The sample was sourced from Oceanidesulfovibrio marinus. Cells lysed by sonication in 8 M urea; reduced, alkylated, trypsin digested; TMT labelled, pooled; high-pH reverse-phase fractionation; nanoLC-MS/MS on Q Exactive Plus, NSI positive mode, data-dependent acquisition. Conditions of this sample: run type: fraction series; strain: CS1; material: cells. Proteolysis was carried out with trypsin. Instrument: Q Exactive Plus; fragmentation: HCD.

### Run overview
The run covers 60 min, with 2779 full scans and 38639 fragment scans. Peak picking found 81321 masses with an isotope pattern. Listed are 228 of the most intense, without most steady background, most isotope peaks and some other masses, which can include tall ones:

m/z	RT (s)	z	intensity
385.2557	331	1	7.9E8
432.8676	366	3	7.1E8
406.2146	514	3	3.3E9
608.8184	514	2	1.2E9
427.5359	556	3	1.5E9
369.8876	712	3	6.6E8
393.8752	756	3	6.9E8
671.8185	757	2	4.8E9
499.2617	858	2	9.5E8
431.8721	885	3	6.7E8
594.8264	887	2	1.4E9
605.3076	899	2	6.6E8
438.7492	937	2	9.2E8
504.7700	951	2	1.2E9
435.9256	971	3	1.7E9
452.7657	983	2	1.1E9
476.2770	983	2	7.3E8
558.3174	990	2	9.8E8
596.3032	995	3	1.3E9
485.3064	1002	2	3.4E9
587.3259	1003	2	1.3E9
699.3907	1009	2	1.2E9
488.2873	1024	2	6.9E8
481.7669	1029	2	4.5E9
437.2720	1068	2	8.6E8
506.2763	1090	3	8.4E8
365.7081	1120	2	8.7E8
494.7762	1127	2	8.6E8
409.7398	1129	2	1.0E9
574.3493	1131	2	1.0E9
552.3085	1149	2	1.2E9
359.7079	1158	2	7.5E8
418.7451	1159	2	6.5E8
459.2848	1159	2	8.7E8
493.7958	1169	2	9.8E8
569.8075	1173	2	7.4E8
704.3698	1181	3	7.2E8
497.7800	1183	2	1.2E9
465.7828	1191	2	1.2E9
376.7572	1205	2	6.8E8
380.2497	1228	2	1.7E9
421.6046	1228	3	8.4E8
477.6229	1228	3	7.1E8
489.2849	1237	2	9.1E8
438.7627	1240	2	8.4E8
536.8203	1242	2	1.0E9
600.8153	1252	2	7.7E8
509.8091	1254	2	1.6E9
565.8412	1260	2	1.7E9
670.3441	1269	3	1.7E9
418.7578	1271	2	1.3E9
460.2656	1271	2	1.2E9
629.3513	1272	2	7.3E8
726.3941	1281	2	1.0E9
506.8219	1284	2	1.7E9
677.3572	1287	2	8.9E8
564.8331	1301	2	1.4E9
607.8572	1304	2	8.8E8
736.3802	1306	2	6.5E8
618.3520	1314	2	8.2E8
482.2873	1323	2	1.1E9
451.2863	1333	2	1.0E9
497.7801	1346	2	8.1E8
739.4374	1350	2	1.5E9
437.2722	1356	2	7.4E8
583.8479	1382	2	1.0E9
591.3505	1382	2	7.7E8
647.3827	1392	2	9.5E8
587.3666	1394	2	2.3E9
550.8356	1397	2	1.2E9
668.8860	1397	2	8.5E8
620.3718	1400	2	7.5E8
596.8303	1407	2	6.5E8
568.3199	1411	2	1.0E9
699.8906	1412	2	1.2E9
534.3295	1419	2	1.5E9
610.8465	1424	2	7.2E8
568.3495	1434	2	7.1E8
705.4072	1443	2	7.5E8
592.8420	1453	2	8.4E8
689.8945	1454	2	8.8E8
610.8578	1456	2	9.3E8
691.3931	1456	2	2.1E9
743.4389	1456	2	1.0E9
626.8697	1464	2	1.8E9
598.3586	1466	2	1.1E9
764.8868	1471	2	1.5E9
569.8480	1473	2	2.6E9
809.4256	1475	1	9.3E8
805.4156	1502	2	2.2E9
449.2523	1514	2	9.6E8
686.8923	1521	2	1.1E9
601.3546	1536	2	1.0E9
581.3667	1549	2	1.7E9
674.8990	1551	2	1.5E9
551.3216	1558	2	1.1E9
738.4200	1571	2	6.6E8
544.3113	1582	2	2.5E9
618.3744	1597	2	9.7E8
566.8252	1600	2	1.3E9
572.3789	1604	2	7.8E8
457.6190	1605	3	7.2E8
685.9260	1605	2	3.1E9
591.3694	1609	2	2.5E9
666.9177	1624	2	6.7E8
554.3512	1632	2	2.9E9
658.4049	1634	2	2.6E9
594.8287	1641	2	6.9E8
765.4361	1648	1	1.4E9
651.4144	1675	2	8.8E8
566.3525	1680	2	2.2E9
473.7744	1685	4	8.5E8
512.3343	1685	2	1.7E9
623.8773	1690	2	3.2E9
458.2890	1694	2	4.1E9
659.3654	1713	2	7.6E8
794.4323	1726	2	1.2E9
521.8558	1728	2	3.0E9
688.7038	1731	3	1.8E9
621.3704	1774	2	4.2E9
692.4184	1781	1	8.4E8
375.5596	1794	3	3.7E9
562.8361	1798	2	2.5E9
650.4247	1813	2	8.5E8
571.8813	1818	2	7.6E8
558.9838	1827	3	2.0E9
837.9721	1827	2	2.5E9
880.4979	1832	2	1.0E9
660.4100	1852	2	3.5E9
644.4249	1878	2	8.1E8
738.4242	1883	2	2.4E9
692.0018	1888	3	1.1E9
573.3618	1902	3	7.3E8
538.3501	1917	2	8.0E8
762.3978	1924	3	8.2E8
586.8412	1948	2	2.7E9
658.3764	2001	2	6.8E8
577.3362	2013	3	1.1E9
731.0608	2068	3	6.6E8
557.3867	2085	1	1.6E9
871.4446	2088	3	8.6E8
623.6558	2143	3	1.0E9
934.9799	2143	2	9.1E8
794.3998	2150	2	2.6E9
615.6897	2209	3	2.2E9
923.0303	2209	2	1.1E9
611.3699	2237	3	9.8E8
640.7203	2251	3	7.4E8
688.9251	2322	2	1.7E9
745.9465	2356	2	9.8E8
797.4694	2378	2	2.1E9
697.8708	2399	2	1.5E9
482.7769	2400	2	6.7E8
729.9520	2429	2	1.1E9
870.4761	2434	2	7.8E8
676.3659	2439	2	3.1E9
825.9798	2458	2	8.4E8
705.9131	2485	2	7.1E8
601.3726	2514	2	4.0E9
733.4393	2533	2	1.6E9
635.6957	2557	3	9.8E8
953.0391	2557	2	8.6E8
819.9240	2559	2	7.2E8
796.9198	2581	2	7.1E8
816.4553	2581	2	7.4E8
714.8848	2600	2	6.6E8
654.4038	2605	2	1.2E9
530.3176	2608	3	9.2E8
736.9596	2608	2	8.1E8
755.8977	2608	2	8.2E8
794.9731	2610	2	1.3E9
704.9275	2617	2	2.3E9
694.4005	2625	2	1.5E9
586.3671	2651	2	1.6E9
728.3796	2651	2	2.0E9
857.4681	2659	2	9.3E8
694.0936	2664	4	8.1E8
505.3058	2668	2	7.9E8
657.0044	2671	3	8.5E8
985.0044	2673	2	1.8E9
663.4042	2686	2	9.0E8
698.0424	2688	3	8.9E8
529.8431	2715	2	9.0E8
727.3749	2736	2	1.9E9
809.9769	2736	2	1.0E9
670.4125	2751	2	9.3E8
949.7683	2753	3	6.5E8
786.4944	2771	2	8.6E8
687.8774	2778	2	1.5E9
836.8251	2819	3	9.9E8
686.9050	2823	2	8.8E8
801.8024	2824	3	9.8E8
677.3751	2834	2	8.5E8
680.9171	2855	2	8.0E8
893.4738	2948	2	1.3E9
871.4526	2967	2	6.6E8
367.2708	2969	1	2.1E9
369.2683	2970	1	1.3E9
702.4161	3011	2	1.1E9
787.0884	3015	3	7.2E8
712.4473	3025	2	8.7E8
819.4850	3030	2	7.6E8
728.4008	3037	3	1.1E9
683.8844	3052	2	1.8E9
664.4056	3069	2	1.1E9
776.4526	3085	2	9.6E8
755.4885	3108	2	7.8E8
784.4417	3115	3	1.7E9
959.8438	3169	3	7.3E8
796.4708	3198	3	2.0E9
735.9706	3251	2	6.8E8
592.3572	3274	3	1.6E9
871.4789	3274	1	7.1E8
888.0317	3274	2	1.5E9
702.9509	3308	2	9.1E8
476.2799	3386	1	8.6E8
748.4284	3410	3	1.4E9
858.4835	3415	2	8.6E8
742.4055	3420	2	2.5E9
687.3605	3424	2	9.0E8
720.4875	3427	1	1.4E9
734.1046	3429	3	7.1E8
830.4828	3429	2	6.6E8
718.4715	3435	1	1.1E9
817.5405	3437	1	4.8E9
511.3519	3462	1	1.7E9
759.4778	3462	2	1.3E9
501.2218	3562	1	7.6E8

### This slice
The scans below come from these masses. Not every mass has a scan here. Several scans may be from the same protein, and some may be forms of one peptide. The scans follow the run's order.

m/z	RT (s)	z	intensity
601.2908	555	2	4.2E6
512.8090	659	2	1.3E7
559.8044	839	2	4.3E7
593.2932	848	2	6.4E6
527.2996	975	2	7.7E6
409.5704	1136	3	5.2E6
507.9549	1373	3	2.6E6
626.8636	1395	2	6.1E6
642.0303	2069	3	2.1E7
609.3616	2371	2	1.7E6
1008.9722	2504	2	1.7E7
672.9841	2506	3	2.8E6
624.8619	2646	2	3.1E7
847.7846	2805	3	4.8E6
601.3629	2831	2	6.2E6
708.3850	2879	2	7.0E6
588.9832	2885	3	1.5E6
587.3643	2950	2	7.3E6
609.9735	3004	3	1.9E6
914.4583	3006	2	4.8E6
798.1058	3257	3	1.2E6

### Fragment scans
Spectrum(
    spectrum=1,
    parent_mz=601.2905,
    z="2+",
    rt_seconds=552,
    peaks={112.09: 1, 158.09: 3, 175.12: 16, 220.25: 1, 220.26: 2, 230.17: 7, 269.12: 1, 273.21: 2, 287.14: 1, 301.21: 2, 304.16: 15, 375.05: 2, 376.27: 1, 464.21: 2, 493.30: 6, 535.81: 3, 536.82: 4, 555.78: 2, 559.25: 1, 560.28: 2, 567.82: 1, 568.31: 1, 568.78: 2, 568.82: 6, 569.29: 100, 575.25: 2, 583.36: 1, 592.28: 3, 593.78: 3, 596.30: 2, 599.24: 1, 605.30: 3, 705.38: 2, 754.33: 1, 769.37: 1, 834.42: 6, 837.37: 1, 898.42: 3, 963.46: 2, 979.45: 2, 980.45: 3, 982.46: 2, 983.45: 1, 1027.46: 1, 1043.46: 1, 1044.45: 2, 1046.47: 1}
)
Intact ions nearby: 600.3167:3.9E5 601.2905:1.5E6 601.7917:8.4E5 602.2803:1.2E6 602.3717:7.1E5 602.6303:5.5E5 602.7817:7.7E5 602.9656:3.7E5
Suggested sequence: [TMT6plex]-AM[Oxidation]YSAEER 0.99
Marked peaks:
112.09  R-NH3 immonium
158.09  y1-NH3
175.12  y1
230.17  intact tag
273.21  a1
287.14  y2-NH3
301.21  b1
304.16  y2
569.29  p-CH4SO^2
592.28  p-H2O^2
705.38  b5-CH4SO
754.33  y6
769.37  b5
834.42  b6-CH4SO
837.37  y7-CH4SO
898.42  b6
963.46  b7-CH4SO
1027.46  b7

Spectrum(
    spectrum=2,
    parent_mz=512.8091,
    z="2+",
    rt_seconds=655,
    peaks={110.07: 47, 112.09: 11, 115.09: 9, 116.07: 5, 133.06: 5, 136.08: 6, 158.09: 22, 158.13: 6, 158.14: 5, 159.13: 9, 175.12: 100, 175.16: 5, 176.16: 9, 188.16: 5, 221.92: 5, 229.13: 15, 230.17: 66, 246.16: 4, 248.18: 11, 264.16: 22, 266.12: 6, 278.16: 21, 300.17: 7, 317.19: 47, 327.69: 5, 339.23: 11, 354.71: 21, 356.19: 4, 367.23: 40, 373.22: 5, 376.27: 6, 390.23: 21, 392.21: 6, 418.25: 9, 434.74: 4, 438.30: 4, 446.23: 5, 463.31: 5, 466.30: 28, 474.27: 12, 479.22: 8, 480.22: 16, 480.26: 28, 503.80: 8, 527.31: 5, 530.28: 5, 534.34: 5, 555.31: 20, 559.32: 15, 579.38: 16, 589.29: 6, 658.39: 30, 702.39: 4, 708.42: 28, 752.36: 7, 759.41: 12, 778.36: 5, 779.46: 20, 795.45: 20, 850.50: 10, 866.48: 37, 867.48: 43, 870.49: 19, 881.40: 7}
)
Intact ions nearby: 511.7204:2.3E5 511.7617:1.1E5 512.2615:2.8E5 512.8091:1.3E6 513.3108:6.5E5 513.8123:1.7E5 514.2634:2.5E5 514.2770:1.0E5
Suggested sequence: [TMT6plex]-HVLEAAR 0.99
Marked peaks:
110.07  H immonium
112.09  R-NH3 immonium
158.09  y1-NH3
175.12  y1
229.13  y2-NH3
230.17  intact tag
246.16  y2
300.17  y3-NH3
317.19  y3
339.23  a1
354.71  b4^2
367.23  b1
390.23  b5^2
438.30  a2
446.23  y4
466.30  b2
503.80  p-H2O^2
559.32  y5
579.38  b3
658.39  y6
708.42  b4
779.46  b5
850.50  b6

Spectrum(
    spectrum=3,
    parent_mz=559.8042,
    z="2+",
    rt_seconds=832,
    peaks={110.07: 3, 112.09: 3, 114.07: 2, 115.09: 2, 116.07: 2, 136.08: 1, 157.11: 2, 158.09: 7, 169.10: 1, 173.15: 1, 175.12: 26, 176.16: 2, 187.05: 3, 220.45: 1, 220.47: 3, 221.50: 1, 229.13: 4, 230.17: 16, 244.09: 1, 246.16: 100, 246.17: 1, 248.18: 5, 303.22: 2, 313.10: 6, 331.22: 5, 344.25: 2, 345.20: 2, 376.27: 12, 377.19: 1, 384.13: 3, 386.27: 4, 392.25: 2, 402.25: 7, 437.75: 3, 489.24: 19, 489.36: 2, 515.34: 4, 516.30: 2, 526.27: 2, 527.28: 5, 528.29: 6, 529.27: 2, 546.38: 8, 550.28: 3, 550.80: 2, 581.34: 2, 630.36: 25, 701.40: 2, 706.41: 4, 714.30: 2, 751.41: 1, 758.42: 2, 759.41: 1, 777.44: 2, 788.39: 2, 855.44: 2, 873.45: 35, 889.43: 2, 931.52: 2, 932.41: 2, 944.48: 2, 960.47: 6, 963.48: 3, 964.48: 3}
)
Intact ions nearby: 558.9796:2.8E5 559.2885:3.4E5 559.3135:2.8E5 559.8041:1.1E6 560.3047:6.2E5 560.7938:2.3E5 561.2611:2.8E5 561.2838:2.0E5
Suggested sequence: [TMT6plex]-TALDAGDAR 0.99
Marked peaks:
112.09  R-NH3 immonium
157.11  y1-H2O
158.09  y1-NH3
175.12  y1
229.13  y2-NH3
230.17  intact tag
244.09  int. DAG
246.16  y2
303.22  a1
331.22  b1
402.25  b2
489.24  y5
515.34  b3
630.36  b4
701.40  b5
758.42  b6
788.39  y8
855.44  b7-H2O
873.45  b7
944.48  b8

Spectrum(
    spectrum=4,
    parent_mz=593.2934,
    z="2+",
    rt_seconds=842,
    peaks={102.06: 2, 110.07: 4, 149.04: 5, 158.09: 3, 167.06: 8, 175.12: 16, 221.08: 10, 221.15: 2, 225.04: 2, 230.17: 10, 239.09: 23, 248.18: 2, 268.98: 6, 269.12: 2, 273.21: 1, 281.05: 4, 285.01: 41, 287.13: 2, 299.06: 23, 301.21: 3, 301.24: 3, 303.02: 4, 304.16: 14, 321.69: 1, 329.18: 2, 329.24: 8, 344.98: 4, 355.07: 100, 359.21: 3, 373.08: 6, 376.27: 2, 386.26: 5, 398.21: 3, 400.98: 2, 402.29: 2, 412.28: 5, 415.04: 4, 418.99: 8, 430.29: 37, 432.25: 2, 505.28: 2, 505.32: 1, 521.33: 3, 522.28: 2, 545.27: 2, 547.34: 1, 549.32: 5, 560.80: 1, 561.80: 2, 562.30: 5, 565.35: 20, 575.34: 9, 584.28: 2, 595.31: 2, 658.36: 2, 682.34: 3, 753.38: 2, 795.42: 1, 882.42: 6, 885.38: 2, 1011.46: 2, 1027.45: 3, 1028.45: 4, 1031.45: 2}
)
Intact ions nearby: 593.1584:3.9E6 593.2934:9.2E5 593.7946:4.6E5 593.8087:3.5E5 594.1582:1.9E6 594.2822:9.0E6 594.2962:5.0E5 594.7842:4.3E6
Against scan 1, the neutral mass is about 15.99 Da lighter. The peaks in common include scan 1's b1, y1 and y2. Shifted by that mass: that scan's b5 to 753.38, b6 to 882.42, b7 to 1011.46.
Suggested sequence: [TMT6plex]-AMYSAEER 0.90
Marked peaks:
102.06  E immonium
158.09  y1-NH3
175.12  y1
230.17  intact tag
273.21  a1
287.13  y2-NH3
301.21  b1
304.16  y2
432.25  b2
584.28  p-H2O^2
595.31  b3
682.34  b4
753.38  b5
882.42  b6
885.38  y7
1011.46  b7

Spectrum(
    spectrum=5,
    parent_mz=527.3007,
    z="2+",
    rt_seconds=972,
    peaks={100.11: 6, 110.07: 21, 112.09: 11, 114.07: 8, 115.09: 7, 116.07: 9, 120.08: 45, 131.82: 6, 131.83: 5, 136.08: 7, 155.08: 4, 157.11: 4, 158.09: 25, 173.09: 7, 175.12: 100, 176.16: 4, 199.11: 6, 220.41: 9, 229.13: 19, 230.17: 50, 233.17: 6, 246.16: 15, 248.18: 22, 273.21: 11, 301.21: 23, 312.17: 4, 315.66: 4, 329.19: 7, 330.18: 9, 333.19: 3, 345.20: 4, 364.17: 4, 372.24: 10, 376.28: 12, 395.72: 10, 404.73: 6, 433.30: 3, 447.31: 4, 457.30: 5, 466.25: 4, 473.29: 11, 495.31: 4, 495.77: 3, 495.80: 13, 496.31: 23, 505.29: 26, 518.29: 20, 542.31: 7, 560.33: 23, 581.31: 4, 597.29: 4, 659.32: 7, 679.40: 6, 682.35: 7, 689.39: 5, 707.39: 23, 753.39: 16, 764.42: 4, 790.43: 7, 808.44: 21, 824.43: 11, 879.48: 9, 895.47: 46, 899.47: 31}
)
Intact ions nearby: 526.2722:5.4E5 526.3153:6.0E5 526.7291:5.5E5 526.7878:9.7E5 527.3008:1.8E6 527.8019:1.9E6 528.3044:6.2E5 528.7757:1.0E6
Suggested sequence: [TMT6plex]-AATSFTAR 0.99
Marked peaks:
112.09  R-NH3 immonium
120.08  F immonium
155.08  int. AT-H2O
157.11  y1-H2O
158.09  y1-NH3
173.09  int. AT
175.12  y1
229.13  y2-NH3
230.17  intact tag
246.16  y2
273.21  a1
301.21  b1
329.19  y3-H2O
330.18  y3-NH3
372.24  b2
473.29  b3
518.29  p-H2O^2
542.31  b4-H2O
560.33  b4
581.31  y5
679.40  a5
682.35  y6
689.39  b5-H2O
707.39  b5
753.39  y7
790.43  b6-H2O
808.44  b6
879.48  b7

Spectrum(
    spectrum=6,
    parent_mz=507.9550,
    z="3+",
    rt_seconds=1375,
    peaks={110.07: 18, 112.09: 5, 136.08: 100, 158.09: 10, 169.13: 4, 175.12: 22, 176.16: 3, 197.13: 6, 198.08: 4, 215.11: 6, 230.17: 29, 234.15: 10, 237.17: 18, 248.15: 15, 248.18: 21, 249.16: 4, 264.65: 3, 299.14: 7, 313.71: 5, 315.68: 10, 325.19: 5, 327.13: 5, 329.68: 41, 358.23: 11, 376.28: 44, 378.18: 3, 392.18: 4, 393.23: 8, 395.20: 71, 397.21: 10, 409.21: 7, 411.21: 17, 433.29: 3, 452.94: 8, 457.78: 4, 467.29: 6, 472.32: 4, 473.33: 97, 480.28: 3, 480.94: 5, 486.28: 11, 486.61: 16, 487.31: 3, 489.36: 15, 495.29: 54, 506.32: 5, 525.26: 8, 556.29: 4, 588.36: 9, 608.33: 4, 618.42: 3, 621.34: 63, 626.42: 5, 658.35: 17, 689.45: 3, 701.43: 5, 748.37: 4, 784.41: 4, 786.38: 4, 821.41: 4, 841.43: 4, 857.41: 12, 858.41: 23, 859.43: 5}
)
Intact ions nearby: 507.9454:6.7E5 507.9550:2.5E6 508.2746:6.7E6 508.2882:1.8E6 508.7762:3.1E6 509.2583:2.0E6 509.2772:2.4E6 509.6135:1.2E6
Suggested sequence: [TMT6plex]-QHYYLDPK[TMT6plex] 0.99
Marked peaks:
110.07  H immonium
136.08  Y immonium
230.17  intact tag
237.17  y2^2
248.15  b2^2
299.14  int. YY-CO
327.13  int. YY
329.68  b3^2
358.23  b1
376.28  y1
392.18  int. YLD
411.21  b4^2
467.29  a2
473.33  y2
495.29  b2
525.26  b6^2
588.36  y3
658.35  b3
701.43  y4
821.41  b4

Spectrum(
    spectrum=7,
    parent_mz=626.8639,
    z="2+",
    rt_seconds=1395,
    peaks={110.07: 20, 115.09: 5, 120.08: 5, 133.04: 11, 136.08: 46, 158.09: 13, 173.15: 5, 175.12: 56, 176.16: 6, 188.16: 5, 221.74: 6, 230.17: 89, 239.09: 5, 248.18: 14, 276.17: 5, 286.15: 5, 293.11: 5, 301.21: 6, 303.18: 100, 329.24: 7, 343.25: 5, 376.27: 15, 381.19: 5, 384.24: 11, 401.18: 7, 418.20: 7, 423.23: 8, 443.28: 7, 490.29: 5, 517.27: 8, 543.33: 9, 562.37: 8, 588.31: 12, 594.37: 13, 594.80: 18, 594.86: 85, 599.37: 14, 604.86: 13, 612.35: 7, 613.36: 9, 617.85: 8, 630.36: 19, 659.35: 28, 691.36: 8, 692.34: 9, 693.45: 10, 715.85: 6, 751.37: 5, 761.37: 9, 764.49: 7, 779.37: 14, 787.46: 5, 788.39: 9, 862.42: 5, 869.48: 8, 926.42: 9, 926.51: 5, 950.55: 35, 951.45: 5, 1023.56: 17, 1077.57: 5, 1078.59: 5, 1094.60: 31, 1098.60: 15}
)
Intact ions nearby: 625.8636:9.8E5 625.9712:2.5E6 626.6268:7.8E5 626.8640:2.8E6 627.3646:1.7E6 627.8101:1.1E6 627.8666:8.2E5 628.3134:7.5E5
Suggested sequence: [TMT6plex]-PGPIVAADGAR 0.99
Marked peaks:
158.09  y1-NH3
175.12  y1
230.17  intact tag
286.15  y3-NH3
303.18  y3
384.24  b2
401.18  y4-NH3
418.20  y4
617.85  p-H2O^2
659.35  y7
693.45  b5
764.49  b6
869.48  y9
926.51  y10
950.55  b8

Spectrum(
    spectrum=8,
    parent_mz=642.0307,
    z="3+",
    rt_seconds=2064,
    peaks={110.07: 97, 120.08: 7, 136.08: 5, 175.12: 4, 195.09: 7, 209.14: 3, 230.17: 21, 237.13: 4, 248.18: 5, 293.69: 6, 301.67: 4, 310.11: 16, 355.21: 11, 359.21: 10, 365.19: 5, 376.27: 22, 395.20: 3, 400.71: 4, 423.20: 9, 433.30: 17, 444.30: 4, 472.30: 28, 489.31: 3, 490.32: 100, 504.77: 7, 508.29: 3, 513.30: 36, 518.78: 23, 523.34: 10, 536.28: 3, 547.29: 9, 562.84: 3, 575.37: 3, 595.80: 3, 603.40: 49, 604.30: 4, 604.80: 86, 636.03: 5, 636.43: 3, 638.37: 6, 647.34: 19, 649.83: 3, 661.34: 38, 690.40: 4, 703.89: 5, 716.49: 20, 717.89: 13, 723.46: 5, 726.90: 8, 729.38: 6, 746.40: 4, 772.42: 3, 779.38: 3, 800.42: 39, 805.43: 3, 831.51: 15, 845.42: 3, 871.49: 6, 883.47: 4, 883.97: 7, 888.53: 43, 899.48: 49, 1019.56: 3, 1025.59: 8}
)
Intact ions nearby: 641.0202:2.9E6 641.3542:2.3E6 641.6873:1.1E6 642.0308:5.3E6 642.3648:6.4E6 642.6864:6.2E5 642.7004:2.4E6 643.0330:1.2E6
Suggested sequence: [TMT6plex]-EIPC[Carbamidomethyl]AVHGDLIGGK[TMT6plex] 0.99
Marked peaks:
110.07  H immonium
195.09  int. HG
209.14  int. VH-CO
230.17  intact tag
237.13  int. VH
293.69  y4-NH3^2
310.11  int. HGD
359.21  b1
365.19  int. AVHG
376.27  y1
423.20  int. HGDL
433.30  y2
444.30  a2
472.30  b2
490.32  y3
513.30  y8^2
518.78  b7^2
547.29  b8^2
562.84  y9^2
595.80  b9-H2O^2
603.40  y4
604.80  b9^2
636.03  p-H2O^3
661.34  b10^2
716.49  y5
717.89  b11^2
726.90  y12^2
729.38  b4
746.40  b12^2
772.42  a5
800.42  b5
831.51  y6
871.49  a6
888.53  y7
899.48  b6
1025.59  y8

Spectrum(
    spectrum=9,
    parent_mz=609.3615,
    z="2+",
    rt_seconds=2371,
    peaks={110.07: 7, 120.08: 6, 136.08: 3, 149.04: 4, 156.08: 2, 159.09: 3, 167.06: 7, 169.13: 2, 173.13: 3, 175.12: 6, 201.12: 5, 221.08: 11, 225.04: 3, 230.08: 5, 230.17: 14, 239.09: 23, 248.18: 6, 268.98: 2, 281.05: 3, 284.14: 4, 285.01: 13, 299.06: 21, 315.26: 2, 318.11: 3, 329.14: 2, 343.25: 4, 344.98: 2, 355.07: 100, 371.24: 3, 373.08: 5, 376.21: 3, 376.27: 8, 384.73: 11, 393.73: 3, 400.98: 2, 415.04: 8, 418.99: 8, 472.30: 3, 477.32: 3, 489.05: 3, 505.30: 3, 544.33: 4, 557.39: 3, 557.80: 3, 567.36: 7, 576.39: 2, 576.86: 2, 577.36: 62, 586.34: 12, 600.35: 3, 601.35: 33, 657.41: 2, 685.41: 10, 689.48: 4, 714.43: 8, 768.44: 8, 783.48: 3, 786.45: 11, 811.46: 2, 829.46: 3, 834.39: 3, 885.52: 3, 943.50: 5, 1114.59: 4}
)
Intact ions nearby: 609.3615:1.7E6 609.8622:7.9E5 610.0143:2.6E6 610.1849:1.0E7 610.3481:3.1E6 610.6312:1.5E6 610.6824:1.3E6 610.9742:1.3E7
Suggested sequence: [TMT6plex]-ITLPEIM[Oxidation]R 0.90
Marked peaks:
175.12  y1
230.17  intact tag
315.26  a1
343.25  b1
371.24  y3-CH4SO
557.39  b3
577.36  p-CH4SO^2
600.35  p-H2O^2
783.48  b5
811.46  y7-CH4SO

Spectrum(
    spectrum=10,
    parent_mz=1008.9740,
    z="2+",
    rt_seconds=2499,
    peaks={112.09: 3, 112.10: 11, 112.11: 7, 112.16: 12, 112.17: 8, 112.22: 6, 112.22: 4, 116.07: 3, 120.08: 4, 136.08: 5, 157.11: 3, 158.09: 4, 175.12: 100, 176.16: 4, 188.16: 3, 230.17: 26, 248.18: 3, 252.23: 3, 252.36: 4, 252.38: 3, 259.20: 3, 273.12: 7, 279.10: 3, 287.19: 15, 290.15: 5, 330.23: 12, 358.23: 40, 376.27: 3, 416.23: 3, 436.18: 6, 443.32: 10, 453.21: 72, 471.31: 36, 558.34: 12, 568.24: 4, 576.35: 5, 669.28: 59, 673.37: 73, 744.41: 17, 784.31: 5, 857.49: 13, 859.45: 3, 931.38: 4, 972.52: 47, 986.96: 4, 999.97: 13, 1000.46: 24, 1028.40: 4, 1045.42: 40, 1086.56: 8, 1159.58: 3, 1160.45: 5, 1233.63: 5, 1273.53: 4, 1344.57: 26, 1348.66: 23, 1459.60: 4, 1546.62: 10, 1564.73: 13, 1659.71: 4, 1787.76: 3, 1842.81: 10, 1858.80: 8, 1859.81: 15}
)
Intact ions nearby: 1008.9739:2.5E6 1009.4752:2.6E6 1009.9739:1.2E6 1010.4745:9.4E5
Suggested sequence: [TMT6plex]-GAISDALDNFDTDYDR 0.99
Marked peaks:
112.09  R-NH3 immonium
120.08  F immonium
136.08  Y immonium
157.11  y1-H2O
158.09  y1-NH3
175.12  y1
230.17  intact tag
259.20  a1
273.12  y2-NH3
279.10  int. DY
287.19  b1
290.15  y2
330.23  a2
358.23  b2
436.18  y3-NH3
443.32  a3
453.21  y3
471.31  b3
558.34  b4
568.24  y4
669.28  y5
673.37  b5
744.41  b6
784.31  y6
857.49  b7
931.38  y7
972.52  b8
999.97  p-H2O^2
1000.46  p-NH3^2
1028.40  y8-NH3
1045.42  y8
1086.56  b9
1160.45  y9
1233.63  b10
1273.53  y10
1344.57  y11
1348.66  b11
1459.60  y12
1546.62  y13
1564.73  b13
1659.71  y14
1842.81  b15

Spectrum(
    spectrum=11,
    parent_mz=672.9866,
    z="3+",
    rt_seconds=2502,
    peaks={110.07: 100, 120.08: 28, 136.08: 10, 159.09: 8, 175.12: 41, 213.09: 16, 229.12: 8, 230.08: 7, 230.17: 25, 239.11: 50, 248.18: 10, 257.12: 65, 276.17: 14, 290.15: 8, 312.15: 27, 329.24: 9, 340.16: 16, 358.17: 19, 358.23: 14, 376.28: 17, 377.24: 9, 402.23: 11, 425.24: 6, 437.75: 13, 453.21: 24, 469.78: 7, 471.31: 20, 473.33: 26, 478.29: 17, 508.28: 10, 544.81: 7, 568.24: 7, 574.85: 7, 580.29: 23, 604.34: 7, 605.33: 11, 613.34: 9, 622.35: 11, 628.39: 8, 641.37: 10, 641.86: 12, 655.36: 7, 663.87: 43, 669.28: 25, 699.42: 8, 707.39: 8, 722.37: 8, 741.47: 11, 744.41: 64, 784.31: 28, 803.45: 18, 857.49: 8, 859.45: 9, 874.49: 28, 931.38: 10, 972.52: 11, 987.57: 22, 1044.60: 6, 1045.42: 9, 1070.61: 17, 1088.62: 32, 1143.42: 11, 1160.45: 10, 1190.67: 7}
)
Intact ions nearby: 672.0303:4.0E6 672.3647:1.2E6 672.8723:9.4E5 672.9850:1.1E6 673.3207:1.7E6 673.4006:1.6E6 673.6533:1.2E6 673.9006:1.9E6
Same neutral mass as scan 10, in a different charge state and at about the same time. Shared peaks include that scan's y2, y3, y4, y5, y6, y7, y8 and y9.
Suggested sequence: [TMT6plex]-GAISDALDNFDTDYDR 0.99
Marked peaks:
120.08  F immonium
136.08  Y immonium
175.12  y1
230.17  intact tag
290.15  y2
358.23  b2
453.21  y3
471.31  b3
568.24  y4
655.36  b5-H2O
669.28  y5
744.41  b6
784.31  y6
857.49  b7
931.38  y7
972.52  b8
1045.42  y8
1143.42  y9-NH3
1160.45  y9
Probably mixed in: [TMT6plex]-FTPVEALTHT/2 at m/z 672.87, with y2 257.12, y3 358.17, b2 478.29, b5 803.45, b6 874.49, b7 987.57, b8 1088.62

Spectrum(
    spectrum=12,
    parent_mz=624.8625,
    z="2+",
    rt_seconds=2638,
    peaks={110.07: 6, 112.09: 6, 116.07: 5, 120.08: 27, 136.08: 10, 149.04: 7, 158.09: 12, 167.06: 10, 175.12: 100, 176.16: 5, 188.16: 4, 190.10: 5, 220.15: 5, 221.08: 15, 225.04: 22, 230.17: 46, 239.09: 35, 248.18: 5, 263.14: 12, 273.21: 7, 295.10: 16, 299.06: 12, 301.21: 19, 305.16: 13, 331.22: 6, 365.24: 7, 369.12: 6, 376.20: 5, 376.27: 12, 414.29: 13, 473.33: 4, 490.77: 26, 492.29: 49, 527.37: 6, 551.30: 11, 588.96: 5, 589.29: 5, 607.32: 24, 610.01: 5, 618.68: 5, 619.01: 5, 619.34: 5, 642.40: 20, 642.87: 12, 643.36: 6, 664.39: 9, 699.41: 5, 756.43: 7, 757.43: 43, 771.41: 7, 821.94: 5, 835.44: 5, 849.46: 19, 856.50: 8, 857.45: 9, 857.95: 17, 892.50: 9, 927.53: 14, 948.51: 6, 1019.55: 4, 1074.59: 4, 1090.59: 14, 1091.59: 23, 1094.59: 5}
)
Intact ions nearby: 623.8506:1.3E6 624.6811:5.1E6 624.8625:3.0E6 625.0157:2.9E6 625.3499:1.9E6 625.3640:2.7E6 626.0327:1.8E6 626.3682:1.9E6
Suggested sequence: [TMT6plex]-ALLDDVAFR 0.99
Marked peaks:
112.09  R-NH3 immonium
120.08  F immonium
158.09  y1-NH3
175.12  y1
230.17  intact tag
273.21  a1
301.21  b1
305.16  y2-NH3
376.20  y3-NH3
414.29  b2
492.29  y4
527.37  b3
607.32  y5
642.40  b4
757.43  b5
835.44  y7
856.50  b6
927.53  b7
948.51  y8
1074.59  b8

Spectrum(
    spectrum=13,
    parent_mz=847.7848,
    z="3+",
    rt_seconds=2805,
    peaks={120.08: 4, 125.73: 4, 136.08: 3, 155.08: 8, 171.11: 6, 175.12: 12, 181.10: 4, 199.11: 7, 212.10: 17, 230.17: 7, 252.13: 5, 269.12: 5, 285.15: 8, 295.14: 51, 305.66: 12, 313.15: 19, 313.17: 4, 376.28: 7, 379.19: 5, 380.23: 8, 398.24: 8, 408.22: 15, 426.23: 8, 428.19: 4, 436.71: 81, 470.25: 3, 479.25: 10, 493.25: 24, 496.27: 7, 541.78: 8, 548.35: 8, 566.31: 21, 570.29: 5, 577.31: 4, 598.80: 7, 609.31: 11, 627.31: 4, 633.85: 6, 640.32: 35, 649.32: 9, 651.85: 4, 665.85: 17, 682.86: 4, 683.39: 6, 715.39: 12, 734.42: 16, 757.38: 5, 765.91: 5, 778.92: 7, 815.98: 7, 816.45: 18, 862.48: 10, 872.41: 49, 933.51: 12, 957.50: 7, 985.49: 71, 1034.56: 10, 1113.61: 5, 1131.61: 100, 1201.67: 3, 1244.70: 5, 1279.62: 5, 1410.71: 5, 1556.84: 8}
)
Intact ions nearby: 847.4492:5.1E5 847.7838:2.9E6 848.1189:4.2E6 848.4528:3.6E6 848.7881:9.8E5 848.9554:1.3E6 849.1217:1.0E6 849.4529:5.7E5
Suggested sequence: [TMT6plex]-EHNFDLPGGTLPTAQGEFLIR 0.99
Marked peaks:
120.08  F immonium
155.08  int. PG
171.11  int. PT-CO
175.12  y1
181.10  int. PT-H2O
199.11  int. PT
212.10  int. PGG
230.17  intact tag
305.66  b3^2
313.15  int. PGGT
379.19  b4^2
426.23  int. PGGTL
428.19  b5-NH3^2
436.71  b5^2
493.25  b6^2
496.27  b2
541.78  b7^2
548.35  y4
566.31  y10^2
570.29  b8^2
598.80  b9^2
640.32  b10-H2O^2
649.32  b10^2
734.42  y6
757.38  b4
778.92  y15^2
862.48  y7
872.41  b5
933.51  y8
957.50  a6
985.49  b6
1034.56  y9
1113.61  y10-H2O
1131.61  y10
1244.70  y11
1279.62  b10-H2O
1410.71  b11
1556.84  y15

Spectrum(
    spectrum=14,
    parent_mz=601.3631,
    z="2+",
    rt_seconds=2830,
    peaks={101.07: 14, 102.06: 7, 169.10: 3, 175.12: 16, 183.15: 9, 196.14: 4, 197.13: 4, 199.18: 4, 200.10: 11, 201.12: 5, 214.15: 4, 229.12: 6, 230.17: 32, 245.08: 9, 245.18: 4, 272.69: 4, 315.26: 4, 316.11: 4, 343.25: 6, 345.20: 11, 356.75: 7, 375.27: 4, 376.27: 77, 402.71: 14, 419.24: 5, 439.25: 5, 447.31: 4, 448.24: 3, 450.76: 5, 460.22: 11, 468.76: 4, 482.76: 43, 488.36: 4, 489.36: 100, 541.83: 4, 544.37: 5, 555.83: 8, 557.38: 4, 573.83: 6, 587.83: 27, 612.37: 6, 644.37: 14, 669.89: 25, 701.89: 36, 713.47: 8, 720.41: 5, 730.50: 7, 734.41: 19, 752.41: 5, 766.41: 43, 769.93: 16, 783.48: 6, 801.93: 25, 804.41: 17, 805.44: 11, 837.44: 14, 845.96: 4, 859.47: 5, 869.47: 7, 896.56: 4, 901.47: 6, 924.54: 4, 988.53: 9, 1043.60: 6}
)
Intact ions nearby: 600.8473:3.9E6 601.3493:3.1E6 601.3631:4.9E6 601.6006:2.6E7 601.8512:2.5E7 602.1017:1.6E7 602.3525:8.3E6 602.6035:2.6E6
Against scan 9, the neutral mass is about 16.00 Da lighter. Recurring here: that scan's b1, b3, b5 and y1.
Suggested sequence: [TMT6plex]-ITLPEIMR 0.90
Marked peaks:
102.06  E immonium
175.12  y1
230.17  intact tag
315.26  a1
343.25  b1
419.24  y3
557.38  b3
783.48  b5
859.47  y7
896.56  b6

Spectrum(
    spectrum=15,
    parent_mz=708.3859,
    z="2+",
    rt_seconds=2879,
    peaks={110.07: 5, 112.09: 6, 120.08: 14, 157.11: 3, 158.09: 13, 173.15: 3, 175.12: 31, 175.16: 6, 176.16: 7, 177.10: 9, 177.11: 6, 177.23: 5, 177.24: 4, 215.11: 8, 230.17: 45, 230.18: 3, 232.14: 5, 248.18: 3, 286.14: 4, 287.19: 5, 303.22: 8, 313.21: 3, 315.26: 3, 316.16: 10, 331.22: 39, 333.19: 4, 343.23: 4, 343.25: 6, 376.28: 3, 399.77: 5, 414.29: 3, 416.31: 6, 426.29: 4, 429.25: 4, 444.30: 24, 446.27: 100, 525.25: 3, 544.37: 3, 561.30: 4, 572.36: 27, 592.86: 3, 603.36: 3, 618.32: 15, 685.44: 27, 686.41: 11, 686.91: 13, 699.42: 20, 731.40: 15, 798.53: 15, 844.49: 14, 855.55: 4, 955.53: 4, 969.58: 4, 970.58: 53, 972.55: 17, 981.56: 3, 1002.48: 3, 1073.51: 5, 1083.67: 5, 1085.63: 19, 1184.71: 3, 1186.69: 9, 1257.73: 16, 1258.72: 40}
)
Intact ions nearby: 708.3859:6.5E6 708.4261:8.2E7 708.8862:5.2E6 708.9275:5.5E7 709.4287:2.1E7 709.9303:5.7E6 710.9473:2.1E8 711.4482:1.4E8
Suggested sequence: [TMT6plex]-LASSFVFMER 0.30
Marked peaks:
112.09  R-NH3 immonium
120.08  F immonium
157.11  y1-H2O
158.09  y1-NH3
175.12  y1
230.17  intact tag
315.26  a1
343.25  b1
414.29  b2
981.56  b7
1002.48  y8
1073.51  y9
Probably mixed in: [TMT6plex]-TIQLLGDLTGR/2 at m/z 708.43, with y2 232.14, y3 333.19, b2 444.30, y4 446.27, y5 561.30, b3 572.36, y6 618.32, b4 685.44, y7 731.40, b5 798.53, y8 844.49, b6 855.55, b7 970.58, y9 972.55, b8 1083.67, y10 1085.63, b9 1184.71

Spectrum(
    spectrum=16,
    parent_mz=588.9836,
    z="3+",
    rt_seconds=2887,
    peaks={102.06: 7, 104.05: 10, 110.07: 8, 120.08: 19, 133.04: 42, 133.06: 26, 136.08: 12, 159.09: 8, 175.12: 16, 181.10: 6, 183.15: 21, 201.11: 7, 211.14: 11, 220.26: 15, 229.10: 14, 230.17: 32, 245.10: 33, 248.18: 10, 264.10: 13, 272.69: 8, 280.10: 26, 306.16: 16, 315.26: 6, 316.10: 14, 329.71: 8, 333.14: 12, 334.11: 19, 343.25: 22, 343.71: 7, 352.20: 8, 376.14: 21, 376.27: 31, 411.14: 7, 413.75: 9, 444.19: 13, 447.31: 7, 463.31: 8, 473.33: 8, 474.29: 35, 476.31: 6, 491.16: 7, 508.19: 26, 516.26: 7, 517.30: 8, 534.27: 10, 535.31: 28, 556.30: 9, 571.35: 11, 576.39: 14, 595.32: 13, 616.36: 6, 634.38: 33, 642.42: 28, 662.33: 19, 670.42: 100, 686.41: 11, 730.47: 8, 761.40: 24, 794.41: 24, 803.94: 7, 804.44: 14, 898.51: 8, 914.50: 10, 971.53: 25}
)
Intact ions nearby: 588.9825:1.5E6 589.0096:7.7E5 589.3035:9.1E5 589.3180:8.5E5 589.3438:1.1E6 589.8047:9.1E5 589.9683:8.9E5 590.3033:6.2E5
Suggested sequence: [TMT6plex]-FASVC[Carbamidomethyl]PLVQVEMR 0.99
Marked peaks:
102.06  E immonium
104.05  M immonium
120.08  F immonium
133.04  C(cam) immonium
175.12  y1
230.17  intact tag
306.16  y2
444.19  int. SVC[Carbamidomethyl]P
516.26  y4-H2O
517.30  b3-H2O
534.27  y4
535.31  b3
616.36  b4-H2O
634.38  b4
662.33  y5
761.40  y6
794.41  b5
971.53  y8

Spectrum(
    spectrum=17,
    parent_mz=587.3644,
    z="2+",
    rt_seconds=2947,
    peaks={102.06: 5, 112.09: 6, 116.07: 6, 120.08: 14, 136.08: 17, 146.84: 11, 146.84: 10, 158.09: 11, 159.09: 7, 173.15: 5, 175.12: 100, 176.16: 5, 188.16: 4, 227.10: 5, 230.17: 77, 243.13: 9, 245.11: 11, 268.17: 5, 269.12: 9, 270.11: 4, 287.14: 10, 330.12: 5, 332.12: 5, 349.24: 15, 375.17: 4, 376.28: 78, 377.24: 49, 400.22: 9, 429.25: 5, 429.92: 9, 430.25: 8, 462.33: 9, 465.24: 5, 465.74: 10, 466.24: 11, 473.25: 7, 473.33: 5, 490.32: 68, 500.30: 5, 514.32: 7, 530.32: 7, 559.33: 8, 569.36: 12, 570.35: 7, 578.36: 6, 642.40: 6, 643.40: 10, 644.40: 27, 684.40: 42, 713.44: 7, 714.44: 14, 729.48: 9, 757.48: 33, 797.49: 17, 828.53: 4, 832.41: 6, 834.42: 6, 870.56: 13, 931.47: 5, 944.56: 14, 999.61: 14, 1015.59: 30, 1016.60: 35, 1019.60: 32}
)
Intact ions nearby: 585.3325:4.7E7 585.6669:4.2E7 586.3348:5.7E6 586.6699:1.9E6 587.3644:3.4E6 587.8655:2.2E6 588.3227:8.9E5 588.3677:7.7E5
Suggested sequence: [TMT6plex]-FLPGILER 0.99
Marked peaks:
102.06  E immonium
112.09  R-NH3 immonium
120.08  F immonium
158.09  y1-NH3
175.12  y1
230.17  intact tag
243.13  int. LE
268.17  int. LPG
287.14  y2-NH3
349.24  a1
377.24  b1
400.22  y3-NH3
462.33  a2
490.32  b2
569.36  b3-H2O
578.36  p-H2O^2
644.40  b4
684.40  y6
729.48  a5
757.48  b5
797.49  y7
870.56  b6
999.61  b7

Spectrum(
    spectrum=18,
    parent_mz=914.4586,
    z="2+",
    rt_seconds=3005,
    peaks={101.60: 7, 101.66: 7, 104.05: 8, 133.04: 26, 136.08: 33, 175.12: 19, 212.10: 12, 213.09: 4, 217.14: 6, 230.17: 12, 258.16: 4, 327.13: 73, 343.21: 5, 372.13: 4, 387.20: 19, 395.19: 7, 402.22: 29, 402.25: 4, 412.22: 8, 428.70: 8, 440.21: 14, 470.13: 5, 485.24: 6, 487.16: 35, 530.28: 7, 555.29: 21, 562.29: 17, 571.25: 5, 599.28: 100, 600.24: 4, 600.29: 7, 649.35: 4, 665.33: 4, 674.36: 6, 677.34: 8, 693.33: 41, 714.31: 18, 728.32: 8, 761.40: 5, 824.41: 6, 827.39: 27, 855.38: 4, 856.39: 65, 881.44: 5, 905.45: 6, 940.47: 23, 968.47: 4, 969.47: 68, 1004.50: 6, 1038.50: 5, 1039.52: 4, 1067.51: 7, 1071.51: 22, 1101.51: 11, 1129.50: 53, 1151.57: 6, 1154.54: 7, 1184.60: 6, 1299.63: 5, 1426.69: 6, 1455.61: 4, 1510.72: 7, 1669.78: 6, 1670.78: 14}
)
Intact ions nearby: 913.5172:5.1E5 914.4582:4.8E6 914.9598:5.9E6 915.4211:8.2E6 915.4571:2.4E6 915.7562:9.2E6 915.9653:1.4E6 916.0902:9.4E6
Suggested sequence: [TMT6plex]-GDQFFGWSPVATMR 0.90
Marked peaks:
104.05  M immonium
175.12  y1
230.17  intact tag
402.22  b2
530.28  b3
649.35  a4
674.36  y6
677.34  b4
761.40  y7
824.41  b5
881.44  b6
905.45  p-H2O^2
1004.50  y9
1039.52  a7
1067.51  b7
1151.57  y10
1154.54  b8
1426.69  y12

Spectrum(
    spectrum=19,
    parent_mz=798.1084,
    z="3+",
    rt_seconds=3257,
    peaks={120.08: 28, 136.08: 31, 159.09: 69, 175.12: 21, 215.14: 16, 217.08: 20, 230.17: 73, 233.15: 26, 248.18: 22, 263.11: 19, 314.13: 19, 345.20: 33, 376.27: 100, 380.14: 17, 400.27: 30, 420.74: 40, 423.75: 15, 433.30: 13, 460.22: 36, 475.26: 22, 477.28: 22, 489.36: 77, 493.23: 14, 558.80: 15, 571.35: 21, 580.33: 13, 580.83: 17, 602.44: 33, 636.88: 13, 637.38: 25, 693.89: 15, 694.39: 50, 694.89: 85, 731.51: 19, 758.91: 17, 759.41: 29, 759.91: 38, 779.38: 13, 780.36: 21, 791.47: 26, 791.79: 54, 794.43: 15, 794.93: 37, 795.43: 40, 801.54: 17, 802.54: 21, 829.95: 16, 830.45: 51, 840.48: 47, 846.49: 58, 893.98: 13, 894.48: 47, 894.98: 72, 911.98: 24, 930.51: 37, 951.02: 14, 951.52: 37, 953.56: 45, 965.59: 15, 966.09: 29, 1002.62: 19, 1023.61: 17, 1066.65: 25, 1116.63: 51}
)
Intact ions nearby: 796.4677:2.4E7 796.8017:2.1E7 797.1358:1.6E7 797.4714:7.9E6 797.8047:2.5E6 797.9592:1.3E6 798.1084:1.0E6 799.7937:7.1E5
Suggested sequence: no reliable match

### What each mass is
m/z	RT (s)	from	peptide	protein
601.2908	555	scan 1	[TMT6plex]-AM[Oxidation]YSAEER	HAMP domain-containing protein (A0ABX6NH38)
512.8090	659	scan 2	[TMT6plex]-HVLEAAR	HAMP domain-containing protein (A0ABX6NH38)
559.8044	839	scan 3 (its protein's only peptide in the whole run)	[TMT6plex]-TALDAGDAR	Exonuclease (A0ABX6NLB7) (rests on one peptide)
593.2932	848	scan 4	[TMT6plex]-AMYSAEER	HAMP domain-containing protein (A0ABX6NH38)
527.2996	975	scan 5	[TMT6plex]-AATSFTAR	Radical SAM protein (A0ABX6NNY3)
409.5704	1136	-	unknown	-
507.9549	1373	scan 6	[TMT6plex]-QHYYLDPK[TMT6plex]	Asparagine synthase (A0A6P1ZFN4)
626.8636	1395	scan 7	[TMT6plex]-PGPIVAADGAR	Radical SAM protein (A0ABX6NNY3)
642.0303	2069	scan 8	[TMT6plex]-EIPC[Carbamidomethyl]AVHGDLIGGK[TMT6plex]	TolC family protein (A0A6P1ZGU8)
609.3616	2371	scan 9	[TMT6plex]-ITLPEIM[Oxidation]R	Radical SAM protein (A0ABX6NNY3)
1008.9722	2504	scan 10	[TMT6plex]-GAISDALDNFDTDYDR	Asparagine synthase (A0A6P1ZFN4)
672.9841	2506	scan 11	[TMT6plex]-GAISDALDNFDTDYDR	Asparagine synthase (A0A6P1ZFN4)
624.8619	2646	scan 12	[TMT6plex]-ALLDDVAFR	TolC family protein (A0A6P1ZGU8)
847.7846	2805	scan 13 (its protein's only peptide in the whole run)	[TMT6plex]-EHNFDLPGGTLPTAQGEFLIR	Multidrug efflux pump subunit AcrB (A0A6P1ZGU5) (rests on one peptide)
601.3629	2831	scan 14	[TMT6plex]-ITLPEIMR	Radical SAM protein (A0ABX6NNY3)
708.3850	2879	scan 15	[TMT6plex]-LASSFVFMER (only a guess)	HAMP domain-containing protein (A0ABX6NH38), if the peptide is right
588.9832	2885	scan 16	[TMT6plex]-FASVC[Carbamidomethyl]PLVQVEMR	LysR family transcriptional regulator (A0A6P1ZCC3)
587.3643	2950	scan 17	[TMT6plex]-FLPGILER	LysR family transcriptional regulator (A0A6P1ZCC3)
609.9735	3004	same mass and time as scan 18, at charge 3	[TMT6plex]-GDQFFGWSPVATMR	Asparagine synthase (A0A6P1ZFN4)
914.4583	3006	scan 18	[TMT6plex]-GDQFFGWSPVATMR	Asparagine synthase (A0A6P1ZFN4)
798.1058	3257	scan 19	unknown	-

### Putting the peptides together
- Scans 1, 2 and 4: 2 peptides of HAMP domain-containing protein (E8L03_09070, A0ABX6NH38). These scans cover residues 35-42 and 156-162 of its 683 residues. Scan 15 may belong here too.
- Scans 5, 7, 9 and 14: 3 peptides of Radical SAM protein (E8L03_11905, A0ABX6NNY3). These scans cover residues 305-312 and 365-383 of its 471 residues.
- Scans 6, 10, 11 and 18: 3 peptides of Asparagine synthase (DQK91_10325, A0A6P1ZFN4). These scans cover residues 194-209, 320-333 and 529-536 of its 562 residues.
- Scans 8 and 12: 2 peptides of TolC family protein (DQK91_16945, A0A6P1ZGU8). These scans cover residues 258-266 and 576-589 of its 617 residues.
- Scans 16 and 17: 2 peptides of LysR family transcriptional regulator (DQK91_17605, A0A6P1ZCC3). These scans cover residues 105-125 of its 295 residues.